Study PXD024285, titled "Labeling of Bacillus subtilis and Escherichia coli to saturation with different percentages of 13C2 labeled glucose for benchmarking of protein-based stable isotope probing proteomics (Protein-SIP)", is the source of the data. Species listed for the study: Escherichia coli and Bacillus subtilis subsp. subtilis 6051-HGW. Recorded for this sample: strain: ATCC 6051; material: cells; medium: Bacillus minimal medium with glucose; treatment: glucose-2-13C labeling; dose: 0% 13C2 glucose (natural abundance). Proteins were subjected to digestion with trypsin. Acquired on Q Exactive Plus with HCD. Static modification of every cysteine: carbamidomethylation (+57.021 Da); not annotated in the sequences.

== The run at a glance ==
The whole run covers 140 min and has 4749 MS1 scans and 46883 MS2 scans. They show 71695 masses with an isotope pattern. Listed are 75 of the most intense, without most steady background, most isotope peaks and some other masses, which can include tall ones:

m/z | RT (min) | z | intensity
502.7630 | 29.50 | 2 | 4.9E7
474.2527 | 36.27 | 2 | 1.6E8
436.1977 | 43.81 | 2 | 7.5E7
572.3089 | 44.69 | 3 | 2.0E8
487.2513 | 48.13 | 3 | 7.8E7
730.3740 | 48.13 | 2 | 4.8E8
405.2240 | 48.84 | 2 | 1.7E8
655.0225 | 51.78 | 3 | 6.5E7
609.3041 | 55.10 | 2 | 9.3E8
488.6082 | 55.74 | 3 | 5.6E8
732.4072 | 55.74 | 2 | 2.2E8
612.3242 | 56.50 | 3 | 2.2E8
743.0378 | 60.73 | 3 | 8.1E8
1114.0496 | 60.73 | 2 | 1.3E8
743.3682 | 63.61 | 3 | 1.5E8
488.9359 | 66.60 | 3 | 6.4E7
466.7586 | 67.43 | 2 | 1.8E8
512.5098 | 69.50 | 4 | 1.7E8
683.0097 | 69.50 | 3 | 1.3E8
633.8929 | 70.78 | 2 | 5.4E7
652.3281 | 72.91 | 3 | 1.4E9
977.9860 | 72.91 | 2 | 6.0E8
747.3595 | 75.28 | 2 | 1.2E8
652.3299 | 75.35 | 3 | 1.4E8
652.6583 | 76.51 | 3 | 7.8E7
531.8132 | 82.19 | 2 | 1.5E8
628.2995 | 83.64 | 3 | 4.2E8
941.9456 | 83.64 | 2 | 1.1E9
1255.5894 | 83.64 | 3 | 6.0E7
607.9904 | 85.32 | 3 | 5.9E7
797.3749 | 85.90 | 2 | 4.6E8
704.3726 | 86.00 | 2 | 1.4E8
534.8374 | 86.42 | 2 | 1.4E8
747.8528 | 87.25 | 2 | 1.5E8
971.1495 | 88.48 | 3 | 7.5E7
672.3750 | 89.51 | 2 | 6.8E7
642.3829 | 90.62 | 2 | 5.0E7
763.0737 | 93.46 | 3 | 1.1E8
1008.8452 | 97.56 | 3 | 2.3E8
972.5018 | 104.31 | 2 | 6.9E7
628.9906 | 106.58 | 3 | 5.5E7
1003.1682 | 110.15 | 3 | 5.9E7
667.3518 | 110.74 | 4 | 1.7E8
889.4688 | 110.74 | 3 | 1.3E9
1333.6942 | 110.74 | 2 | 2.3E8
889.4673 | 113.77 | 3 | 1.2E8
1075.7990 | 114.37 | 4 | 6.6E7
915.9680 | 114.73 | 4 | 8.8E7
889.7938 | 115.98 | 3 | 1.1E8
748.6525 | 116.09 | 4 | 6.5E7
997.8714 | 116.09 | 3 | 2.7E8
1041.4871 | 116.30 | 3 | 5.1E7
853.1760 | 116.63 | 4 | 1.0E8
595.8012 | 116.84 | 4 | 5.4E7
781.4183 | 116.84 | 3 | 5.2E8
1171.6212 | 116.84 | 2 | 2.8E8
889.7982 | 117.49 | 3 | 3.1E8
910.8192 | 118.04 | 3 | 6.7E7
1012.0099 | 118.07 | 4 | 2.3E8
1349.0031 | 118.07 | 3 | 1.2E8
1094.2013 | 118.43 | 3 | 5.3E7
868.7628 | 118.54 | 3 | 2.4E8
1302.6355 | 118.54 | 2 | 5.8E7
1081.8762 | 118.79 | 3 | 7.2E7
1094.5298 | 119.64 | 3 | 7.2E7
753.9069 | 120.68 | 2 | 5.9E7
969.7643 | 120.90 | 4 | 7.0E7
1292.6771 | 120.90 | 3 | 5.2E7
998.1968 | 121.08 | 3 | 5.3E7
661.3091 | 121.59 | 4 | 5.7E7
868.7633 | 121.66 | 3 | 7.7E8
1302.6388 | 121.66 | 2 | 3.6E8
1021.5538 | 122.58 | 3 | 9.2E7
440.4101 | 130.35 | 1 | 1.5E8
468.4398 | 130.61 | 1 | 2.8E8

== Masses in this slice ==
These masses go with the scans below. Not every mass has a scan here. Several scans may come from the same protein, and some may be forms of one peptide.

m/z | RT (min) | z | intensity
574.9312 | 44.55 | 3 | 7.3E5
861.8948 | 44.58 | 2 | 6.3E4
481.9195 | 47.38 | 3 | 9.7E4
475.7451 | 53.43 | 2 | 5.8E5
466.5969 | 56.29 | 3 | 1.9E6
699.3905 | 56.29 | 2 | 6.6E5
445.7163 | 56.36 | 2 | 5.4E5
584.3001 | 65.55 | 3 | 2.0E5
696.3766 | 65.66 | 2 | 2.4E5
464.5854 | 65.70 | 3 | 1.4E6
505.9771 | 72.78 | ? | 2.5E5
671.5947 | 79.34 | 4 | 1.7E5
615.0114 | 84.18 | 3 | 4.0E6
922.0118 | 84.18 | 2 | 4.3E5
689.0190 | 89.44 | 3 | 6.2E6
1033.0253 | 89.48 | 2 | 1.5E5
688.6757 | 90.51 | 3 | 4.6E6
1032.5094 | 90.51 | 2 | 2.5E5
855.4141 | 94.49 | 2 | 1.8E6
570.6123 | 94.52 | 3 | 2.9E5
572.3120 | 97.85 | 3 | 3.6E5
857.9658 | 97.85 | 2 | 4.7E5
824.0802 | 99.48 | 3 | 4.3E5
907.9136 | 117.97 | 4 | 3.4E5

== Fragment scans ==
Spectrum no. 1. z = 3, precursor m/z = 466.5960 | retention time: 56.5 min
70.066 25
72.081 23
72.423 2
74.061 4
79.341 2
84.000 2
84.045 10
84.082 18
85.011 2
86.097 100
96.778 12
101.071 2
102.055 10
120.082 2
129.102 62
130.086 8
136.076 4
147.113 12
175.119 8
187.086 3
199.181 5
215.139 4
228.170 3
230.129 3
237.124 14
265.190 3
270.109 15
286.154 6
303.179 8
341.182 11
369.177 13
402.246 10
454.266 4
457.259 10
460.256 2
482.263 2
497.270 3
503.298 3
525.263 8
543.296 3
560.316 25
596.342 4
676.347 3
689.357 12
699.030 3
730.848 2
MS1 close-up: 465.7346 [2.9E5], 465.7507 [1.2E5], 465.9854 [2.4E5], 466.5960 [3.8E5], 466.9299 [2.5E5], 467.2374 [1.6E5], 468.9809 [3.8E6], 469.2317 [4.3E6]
Matched peaks:
ion	m/z
y1 +R	175.119
y2 +Q	303.179
y3 +V	402.246
y4 +T	503.298
y5 +G	560.316
y6 +E	689.357
b2 +VK	228.170
b5 +PGD	497.270
b6 +V	596.342
y2-NH3	286.154
y5-NH3	543.296
internal PGD	270.109
internal PGDV	369.177
internal PGDVL	482.263
Imm-P	70.066
Imm-V	72.081
Imm-T	74.061
Imm-E-H2O	84.045
Imm-K-NH3	84.082
Imm-L/I	86.097
Imm-Q	101.071
Imm-E	102.055
Leading candidate: VKPGDVLEGTVQR [almost certain]

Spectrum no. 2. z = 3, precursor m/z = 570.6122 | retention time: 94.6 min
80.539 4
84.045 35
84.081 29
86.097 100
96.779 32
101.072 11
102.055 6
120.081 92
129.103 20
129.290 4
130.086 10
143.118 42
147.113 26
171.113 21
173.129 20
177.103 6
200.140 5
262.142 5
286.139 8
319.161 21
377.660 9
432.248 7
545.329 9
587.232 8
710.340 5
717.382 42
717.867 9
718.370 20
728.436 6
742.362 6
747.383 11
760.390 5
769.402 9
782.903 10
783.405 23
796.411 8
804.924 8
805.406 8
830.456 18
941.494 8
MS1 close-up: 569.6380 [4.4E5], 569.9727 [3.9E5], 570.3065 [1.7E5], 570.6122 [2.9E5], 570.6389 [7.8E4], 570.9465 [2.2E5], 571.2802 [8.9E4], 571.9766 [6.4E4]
Matched peaks:
ion	m/z
y1 +K	147.113
y2 +D	262.142
y3 +G	319.161
y4 +I	432.248
y5 +L	545.329
y7 +GD	717.382
y8 +L	830.456
y1-H2O	129.103
y1-NH3	130.086
y9-NH3	941.494
y14-NH3^2	717.867
b6-H2O	587.232
a1	102.055
internal LG-CO	143.118
internal LG	171.113
internal LGD	286.139
Imm-E-H2O	84.045
Imm-K-NH3	84.081
Imm-L/I	86.097
Imm-Q	101.072
Imm-F	120.081
Leading candidate: EETSTGFQLGDLIGDK [highly likely]

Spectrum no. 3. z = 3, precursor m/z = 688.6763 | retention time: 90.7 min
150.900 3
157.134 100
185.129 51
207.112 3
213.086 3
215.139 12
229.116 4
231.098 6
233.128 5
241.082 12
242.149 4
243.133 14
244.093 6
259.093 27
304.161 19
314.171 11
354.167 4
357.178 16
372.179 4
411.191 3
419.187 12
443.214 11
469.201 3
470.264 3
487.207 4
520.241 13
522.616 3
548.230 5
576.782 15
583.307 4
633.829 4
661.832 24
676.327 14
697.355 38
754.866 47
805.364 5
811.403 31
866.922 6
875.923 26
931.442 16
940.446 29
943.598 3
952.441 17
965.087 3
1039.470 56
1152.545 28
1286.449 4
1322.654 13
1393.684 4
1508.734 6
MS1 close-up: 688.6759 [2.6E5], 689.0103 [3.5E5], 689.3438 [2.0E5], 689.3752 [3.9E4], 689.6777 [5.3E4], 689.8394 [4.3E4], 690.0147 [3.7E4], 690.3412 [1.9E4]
Matched peaks:
ion	m/z
y2 +RE	304.161
y3 +D	419.187
y4 +E	548.230
y5 +K	676.327
y6 +E	805.364
y7 +F	952.441
y8 +S	1039.470
y8^2	520.241
y9 +L	1152.545
y9^2	576.782
y11 +GL	1322.654
y11^2	661.832
y12 +A	1393.684
y12^2	697.355
y13 +D	1508.734
y13^2	754.866
y14^2 +I	811.403
y15^2 +E	875.923
y16^2 +E	940.446
b2 +AL	185.129
b3 +E	314.171
b4 +E	443.214
y15-H2O^2	866.922
y16-H2O^2	931.442
a2	157.134
internal LE-CO	215.139
internal ID	229.116
internal EE-CO	231.098
internal EE-H2O	241.082
internal AGL	242.149
internal LE	243.133
internal DAG	244.093
internal EE	259.093
internal LEE-H2O	354.167
internal IDAG	357.178
internal LEE	372.179
internal EEID	487.207
Leading candidate: ALEEIDAGLLSFEKEDRE [almost certain]

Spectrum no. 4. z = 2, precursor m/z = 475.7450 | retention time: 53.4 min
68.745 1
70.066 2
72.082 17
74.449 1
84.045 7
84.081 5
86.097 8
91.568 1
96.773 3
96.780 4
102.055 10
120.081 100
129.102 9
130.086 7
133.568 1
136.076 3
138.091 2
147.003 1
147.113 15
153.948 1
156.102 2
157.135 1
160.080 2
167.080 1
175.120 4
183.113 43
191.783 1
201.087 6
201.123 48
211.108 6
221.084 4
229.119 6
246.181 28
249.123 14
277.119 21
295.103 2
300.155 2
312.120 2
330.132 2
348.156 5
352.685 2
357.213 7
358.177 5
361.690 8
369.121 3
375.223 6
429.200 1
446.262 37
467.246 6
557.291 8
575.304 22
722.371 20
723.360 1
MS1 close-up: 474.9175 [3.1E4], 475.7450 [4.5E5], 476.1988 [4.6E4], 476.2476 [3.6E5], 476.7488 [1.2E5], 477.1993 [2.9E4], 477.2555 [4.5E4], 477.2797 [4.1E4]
Matched peaks:
ion	m/z
y1 +K	147.113
y2 +V	246.181
y3 +E	375.223
y4 +A	446.262
y5 +E	575.304
y6 +F	722.371
y6^2	361.690
b2 +EV	229.119
y1-H2O	129.102
y1-NH3	130.086
y3-H2O	357.213
y5-H2O	557.291
y6-H2O^2	352.685
b2-H2O	211.108
b3-H2O	358.177
a1	102.055
a2	201.123
internal EA	201.087
internal FE-CO	249.123
internal FE	277.119
internal AEV	300.155
internal EAE-H2O	312.120
internal EAE	330.132
internal FEA	348.156
internal EAEV	429.200
Imm-V	72.082
Imm-E-H2O	84.045
Imm-K-NH3	84.081
Imm-F	120.081
Leading candidate: EVFEAEVK [almost certain]

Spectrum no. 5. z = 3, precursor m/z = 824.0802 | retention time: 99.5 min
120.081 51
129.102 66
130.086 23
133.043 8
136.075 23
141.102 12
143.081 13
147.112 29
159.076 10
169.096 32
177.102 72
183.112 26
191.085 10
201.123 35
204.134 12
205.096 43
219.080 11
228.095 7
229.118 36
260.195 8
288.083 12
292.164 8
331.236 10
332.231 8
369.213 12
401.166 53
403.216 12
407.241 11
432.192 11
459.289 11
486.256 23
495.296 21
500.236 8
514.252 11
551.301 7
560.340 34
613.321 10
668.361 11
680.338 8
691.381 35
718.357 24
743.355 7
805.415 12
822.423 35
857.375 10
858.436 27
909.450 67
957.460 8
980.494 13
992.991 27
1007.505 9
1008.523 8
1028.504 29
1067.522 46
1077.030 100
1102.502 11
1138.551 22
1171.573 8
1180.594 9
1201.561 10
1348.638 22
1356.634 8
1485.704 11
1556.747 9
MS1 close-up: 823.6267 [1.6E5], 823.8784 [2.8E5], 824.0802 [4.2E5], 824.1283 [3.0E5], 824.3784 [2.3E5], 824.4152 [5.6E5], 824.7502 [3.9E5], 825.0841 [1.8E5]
Matched peaks:
ion	m/z
y1 +K	147.112
y2 +G	204.134
y3 +K	332.231
y4 +Y	495.296
y7 +FTD	858.436
y9 +ED	1102.502
y10 +V	1201.561
y11 +F	1348.638
y12 +H	1485.704
y12^2	743.355
y13 +A	1556.747
y17^2	992.991
y18^2 +A	1028.504
y19^2 +P	1077.030
y19^3	718.357
b2 +GF	205.096
y1-H2O	129.102
y1-NH3	130.086
a2	177.102
internal IPAS	369.213
Imm-F	120.081
Imm-Y	136.075
Leading candidate: GFIPASLVEAHFVEDFTDYKGK [almost certain]

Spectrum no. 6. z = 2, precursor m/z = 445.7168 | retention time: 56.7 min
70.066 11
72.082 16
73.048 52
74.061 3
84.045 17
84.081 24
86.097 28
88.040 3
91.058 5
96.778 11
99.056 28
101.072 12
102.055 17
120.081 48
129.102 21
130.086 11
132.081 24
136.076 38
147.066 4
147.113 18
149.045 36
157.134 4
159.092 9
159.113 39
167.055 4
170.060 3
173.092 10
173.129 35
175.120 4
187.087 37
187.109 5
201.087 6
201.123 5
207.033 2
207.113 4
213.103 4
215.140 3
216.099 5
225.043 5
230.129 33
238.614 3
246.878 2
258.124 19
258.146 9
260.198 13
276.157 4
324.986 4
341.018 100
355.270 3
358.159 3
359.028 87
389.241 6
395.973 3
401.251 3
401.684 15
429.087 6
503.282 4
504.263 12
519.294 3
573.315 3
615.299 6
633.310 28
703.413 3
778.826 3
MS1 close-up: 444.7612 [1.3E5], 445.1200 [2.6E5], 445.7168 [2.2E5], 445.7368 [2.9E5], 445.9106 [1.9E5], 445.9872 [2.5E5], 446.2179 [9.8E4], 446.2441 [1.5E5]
Matched peaks:
ion	m/z
y1 +K	147.113
y2 +E	276.157
y3 +L	389.241
y4 +D	504.263
y5 +E	633.310
b2 +AW	258.124
y1-H2O	129.102
y1-NH3	130.086
y2-H2O	258.146
y5-H2O	615.299
y6-NH3^2	401.684
a2	230.129
internal EDL	358.159
Imm-E-H2O	84.045
Imm-K-NH3	84.081
Imm-L/I	86.097
Imm-D	88.040
Imm-E	102.055
Imm-W	159.092
Leading candidate: AWEDLEK [almost certain]

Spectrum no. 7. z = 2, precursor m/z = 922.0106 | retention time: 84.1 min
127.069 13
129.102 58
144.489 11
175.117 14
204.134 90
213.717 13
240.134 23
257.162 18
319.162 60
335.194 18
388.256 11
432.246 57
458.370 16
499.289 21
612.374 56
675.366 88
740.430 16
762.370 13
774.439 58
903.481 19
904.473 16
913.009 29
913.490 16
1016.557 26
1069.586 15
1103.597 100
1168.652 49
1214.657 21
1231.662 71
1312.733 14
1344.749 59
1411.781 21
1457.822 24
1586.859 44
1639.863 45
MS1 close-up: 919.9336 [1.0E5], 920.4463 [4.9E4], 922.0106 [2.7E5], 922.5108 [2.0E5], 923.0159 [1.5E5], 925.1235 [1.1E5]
Matched peaks:
ion	m/z
y2 +GK	204.134
y3 +D	319.162
y4 +L	432.246
y7 +GSV	675.366
y8 +V	774.439
y9 +E	903.481
y10 +L	1016.557
y11 +S	1103.597
y12 +Q	1231.662
y13 +L	1344.749
y14 +L	1457.822
y15 +E	1586.859
b2 +KQ	257.162
b4 +EL	499.289
b5 +L	612.374
b6 +Q	740.430
b9 +SLE	1069.586
b10 +V	1168.652
b12 +GS	1312.733
b13 +V	1411.781
y1-H2O	129.102
b2-NH3	240.134
prec-H2O^2	913.009
prec-NH3^2	913.490
Leading candidate: KQELLQSLEVGSVLDGK [almost certain]

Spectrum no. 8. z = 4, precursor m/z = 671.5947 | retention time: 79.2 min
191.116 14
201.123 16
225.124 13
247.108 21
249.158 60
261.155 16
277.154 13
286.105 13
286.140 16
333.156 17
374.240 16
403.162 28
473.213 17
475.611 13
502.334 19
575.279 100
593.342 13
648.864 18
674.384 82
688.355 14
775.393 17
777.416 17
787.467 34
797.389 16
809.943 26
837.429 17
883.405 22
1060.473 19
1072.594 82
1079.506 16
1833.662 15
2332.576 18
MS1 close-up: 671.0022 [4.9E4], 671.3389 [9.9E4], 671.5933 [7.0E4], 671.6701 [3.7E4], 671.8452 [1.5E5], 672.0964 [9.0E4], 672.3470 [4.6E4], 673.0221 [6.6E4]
Matched peaks:
ion	m/z
y2 +NK	261.155
y3 +L	374.240
y4 +K	502.334
y6 +GD	674.384
y7 +I	787.467
y10 +GDL	1072.594
y11^2 +L	593.342
y15^2	809.943
y12-NH3^2	648.864
b3-NH3	403.162
b4-H2O	473.213
b16-H2O^2	883.405
internal LGD	286.140
internal GFQ	333.156
Leading candidate: QYQAKEETSTGFQLGDLIGDKLNK [highly likely]

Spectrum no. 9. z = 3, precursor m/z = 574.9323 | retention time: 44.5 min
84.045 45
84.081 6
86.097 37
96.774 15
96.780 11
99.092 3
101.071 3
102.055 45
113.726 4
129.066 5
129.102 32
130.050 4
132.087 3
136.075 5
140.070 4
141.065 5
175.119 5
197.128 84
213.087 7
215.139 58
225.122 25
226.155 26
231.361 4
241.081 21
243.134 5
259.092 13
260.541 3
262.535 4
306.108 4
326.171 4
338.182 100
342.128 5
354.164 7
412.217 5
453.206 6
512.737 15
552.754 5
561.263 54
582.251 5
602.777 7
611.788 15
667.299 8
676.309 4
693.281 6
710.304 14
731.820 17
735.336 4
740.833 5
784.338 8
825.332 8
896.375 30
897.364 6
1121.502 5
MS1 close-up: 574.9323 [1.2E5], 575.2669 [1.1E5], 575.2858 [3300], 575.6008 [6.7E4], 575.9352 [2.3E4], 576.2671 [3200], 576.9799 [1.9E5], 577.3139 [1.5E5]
Matched peaks:
ion	m/z
y1 +R	175.119
y2 +Y	338.182
y3 +D	453.206
y4 +E	582.251
y5 +Q	710.304
y6 +D	825.332
y7 +A	896.375
y8^2 +K	512.737
y9^2 +P	561.263
y10^2 +T	611.788
y11^2 +E	676.309
y12^2 +E	740.833
b2 +EL	243.134
y5-NH3	693.281
y9-NH3^2	552.754
y10-H2O^2	602.777
y11-H2O^2	667.299
y12-H2O^2	731.820
b2-H2O	225.122
b3-H2O	354.164
a1	102.055
a2	215.139
internal PK	226.155
internal EE-H2O	241.081
internal EE	259.092
internal PKAD	412.217
Imm-E-H2O	84.045
Imm-K-NH3	84.081
Imm-L/I	86.097
Imm-Q	101.071
Imm-Y	136.075
Leading candidate: ELEETPKADQEDYR [almost certain]

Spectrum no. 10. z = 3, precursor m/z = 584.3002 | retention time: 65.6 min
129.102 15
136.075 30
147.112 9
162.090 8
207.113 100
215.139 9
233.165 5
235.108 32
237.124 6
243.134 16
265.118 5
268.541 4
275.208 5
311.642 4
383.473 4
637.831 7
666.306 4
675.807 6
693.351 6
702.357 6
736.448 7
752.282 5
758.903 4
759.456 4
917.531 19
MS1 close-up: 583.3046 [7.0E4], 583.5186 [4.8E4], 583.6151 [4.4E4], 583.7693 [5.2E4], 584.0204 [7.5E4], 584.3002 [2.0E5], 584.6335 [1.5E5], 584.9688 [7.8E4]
Matched peaks:
ion	m/z
y1 +K	147.112
y2 +K	275.208
y6	759.456
y8 +GT	917.531
y11^2 +NNE	637.831
y12^2 +E	702.357
y13^2 +L	758.903
b2 +SF	235.108
y1-H2O	129.102
y12-H2O^2	693.351
a2	207.113
internal TL	215.139
internal LE	243.134
Leading candidate: SFLENNEGTLEEIKK [almost certain]

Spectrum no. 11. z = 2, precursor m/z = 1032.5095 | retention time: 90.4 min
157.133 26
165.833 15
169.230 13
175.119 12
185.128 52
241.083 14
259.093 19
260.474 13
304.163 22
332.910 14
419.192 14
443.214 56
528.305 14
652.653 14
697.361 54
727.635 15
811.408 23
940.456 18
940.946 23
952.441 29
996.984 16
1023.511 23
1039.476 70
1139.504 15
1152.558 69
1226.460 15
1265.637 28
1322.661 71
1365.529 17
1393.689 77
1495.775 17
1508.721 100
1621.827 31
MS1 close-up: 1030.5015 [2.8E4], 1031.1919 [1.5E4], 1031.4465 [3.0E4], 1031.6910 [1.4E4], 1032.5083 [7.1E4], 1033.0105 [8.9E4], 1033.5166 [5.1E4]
Same neutral mass as scan 3, at another charge and at about the same time. The peaks in common include scan 3's y8, y9, y11, y12, y12^2, y13, y14^2 and y16^2.
Matched peaks:
ion	m/z
y2 +RE	304.163
y3 +D	419.192
y7	952.441
y8 +S	1039.476
y9 +L	1152.558
y10 +L	1265.637
y11 +G	1322.661
y12 +A	1393.689
y12^2	697.361
y13 +D	1508.721
y14 +I	1621.827
y14^2	811.408
y16^2 +EE	940.456
y17^2 +L	996.984
b2 +AL	185.128
b4 +EE	443.214
a2	157.133
prec-H2O^2	1023.511
internal EE-H2O	241.083
internal EE	259.093
Leading candidate: ALEEIDAGLLSFEKEDRE [almost certain]

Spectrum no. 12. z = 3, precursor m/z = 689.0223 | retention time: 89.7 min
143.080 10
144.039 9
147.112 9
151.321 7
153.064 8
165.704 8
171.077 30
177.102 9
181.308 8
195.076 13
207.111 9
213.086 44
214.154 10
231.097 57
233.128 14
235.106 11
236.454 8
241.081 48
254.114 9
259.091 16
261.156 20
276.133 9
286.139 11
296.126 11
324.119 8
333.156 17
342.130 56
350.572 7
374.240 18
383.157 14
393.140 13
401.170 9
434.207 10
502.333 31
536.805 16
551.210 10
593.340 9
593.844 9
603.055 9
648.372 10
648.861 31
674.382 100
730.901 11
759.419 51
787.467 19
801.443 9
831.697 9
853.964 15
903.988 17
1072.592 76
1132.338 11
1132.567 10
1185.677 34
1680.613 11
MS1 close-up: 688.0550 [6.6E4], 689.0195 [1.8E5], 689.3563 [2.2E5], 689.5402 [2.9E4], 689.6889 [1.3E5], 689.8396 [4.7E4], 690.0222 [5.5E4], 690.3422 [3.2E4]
Compared with scan 2, this peptide measures about 355.23 Da heavier. Shared peaks include that scan's y1. Moved by the same mass: scan 2's y3 to 674.382 (y6 here), y4 to 787.467 (y7 here), y7 to 1072.592 (y10 here), y8 to 1185.677 (y11 here).
Matched peaks:
ion	m/z
y1 +K	147.112
y2 +N	261.156
y3 +L	374.240
y4 +K	502.333
y6 +GD	674.382
y7 +I	787.467
y10 +GDL	1072.592
y10^2	536.805
y11 +L	1185.677
y11^2	593.340
y13^2 +FQ	730.901
y14^2 +G	759.419
y17^2 +TST	903.988
b2 +EE	259.091
y12-H2O^2	648.372
y12-NH3^2	648.861
y15-NH3^2	801.443
b2-H2O	241.081
b3-H2O	342.130
a2	231.097
internal FQ	276.133
internal LGD	286.139
internal GFQ	333.156
y11^2 13C	593.844
Leading candidate: EETSTGFQLGDLIGDKLNK [almost certain]

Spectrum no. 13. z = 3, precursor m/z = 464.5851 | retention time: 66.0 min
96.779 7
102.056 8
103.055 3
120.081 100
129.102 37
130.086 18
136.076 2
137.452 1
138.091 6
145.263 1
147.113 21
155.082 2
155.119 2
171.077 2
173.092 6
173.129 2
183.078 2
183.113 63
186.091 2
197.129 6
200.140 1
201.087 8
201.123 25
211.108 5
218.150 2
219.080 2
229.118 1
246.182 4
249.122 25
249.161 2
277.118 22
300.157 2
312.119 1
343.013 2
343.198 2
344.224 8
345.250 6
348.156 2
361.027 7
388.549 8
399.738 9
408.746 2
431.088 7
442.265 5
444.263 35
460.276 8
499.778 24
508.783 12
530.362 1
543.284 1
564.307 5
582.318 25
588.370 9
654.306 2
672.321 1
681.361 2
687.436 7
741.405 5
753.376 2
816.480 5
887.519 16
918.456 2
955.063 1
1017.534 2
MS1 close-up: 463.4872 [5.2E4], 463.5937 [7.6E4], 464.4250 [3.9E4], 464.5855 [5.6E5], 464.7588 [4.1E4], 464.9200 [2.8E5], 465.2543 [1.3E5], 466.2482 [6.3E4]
Compared with scan 4, the neutral mass is about 441.26 Da heavier. Shared peaks include scan 4's b2, y1 and y2. Moved by the same mass, divided by the ion's charge: that scan's y3 to 816.480 (y7 here), y4 to 887.519 (y8 here), y6^2 to 582.318 (y10^2 here).
Matched peaks:
ion	m/z
y1 +K	147.113
y2 +V	246.182
y3 +V	345.250
y3^2	173.129
y4 +D	460.276
y5 +K	588.370
y6 +V	687.436
y6^2	344.224
y7 +E	816.480
y7^2	408.746
y8 +A	887.519
y8^2	444.263
y9^2 +E	508.783
y10^2 +F	582.318
y10^3	388.549
b2 +EV	229.118
y1-H2O	129.102
y1-NH3	130.086
y4-H2O	442.265
y7-H2O^2	399.738
y9-H2O^2	499.778
b2-H2O	211.108
a1	102.056
a2	201.123
internal EA-CO	173.092
internal EA-H2O	183.078
internal EA	201.087
internal FE-CO	249.122
internal FE	277.118
internal AEV	300.157
internal VKD	343.198
internal FEA	348.156
Imm-F	120.081
Leading candidate: EVFEAEVKDVVK [almost certain]

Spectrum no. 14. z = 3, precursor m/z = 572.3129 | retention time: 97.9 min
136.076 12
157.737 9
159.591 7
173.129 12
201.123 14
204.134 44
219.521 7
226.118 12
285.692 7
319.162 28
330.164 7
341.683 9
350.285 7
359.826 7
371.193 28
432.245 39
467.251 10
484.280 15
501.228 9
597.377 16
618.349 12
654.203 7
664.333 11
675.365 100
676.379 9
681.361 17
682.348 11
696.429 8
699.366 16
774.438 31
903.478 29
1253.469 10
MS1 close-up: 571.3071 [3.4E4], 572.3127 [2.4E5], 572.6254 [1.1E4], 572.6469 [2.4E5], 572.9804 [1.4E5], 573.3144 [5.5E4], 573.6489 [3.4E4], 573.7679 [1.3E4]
Against scan 7, the neutral mass is about 128.09 Da lighter. The peaks in common include scan 7's y2, y3, y4, y7, y8 and y9. Shifted by that mass: that scan's b4 to 371.193 (b3 here), b5 to 484.280 (b4 here).
Matched peaks:
ion	m/z
y2 +GK	204.134
y3 +D	319.162
y4 +L	432.245
y6 +SV	618.349
y7 +G	675.365
y8 +V	774.438
y9 +E	903.478
b3 +QEL	371.193
b4 +L	484.280
b6 +QS	699.366
b4-NH3	467.251
b6-H2O	681.361
b6-NH3	682.348
internal SL-CO	173.129
internal SL	201.123
internal SLE	330.164
Leading candidate: QELLQSLEVGSVLDGK [almost certain]

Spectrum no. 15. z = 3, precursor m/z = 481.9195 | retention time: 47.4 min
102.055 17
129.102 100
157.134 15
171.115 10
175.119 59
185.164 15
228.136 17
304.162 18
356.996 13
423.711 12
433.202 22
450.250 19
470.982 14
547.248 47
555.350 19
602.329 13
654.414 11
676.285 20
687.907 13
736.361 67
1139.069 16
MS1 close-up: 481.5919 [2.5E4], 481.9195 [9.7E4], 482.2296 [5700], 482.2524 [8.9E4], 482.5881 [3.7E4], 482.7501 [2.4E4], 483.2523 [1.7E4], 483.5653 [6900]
Matched peaks:
ion	m/z
y1 +R	175.119
y2 +E	304.162
y3 +E	433.202
y4 +N	547.248
y5 +E	676.285
b5	555.350
b6 +V	654.414
Imm-E	102.055
Leading candidate: VKVLDVNENEER [almost certain]

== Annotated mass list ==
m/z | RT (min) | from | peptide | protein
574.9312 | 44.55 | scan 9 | ELEETPKADQEDYR | ypfD
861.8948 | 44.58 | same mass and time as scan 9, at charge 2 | ELEETPKADQEDYR | ypfD
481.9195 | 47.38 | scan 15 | VKVLDVNENEER | ypfD
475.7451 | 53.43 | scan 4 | EVFEAEVK | ypfD
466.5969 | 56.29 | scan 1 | VKPGDVLEGTVQR | ypfD
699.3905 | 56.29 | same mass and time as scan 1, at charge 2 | VKPGDVLEGTVQR | ypfD
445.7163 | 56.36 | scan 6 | AWEDLEK | ypfD
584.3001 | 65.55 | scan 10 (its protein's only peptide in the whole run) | SFLENNEGTLEEIKK | bacC (rests on one peptide)
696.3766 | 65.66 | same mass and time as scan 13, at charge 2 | EVFEAEVKDVVK | ypfD
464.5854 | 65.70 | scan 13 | EVFEAEVKDVVK | ypfD
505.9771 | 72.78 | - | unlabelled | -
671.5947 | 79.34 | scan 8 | QYQAKEETSTGFQLGDLIGDKLNK | ypfD
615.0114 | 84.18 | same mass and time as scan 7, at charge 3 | KQELLQSLEVGSVLDGK | ypfD
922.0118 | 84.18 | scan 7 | KQELLQSLEVGSVLDGK | ypfD
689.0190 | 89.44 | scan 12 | EETSTGFQLGDLIGDKLNK | ypfD
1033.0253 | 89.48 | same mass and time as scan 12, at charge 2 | EETSTGFQLGDLIGDKLNK | ypfD
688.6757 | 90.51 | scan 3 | ALEEIDAGLLSFEKEDRE | rpoZ
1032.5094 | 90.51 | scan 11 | ALEEIDAGLLSFEKEDRE | rpoZ
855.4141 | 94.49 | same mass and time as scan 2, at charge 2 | EETSTGFQLGDLIGDK | ypfD
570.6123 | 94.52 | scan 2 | EETSTGFQLGDLIGDK | ypfD
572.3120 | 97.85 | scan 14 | QELLQSLEVGSVLDGK | ypfD
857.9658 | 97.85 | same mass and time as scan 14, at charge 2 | QELLQSLEVGSVLDGK | ypfD
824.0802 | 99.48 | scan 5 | GFIPASLVEAHFVEDFTDYKGK | ypfD
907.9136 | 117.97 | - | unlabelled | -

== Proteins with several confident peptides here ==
- Scans 1, 2, 4, 5, 6, 7, 8, 9, 12, 13, 14 and 15: 12 peptides of Small ribosomal subunit protein bS1 homolog (ypfD, P38494). These scans cover residues 91-97, 103-114, 125-146, 178-194, 270-282, 325-336 and 343-380 of its 382 residues.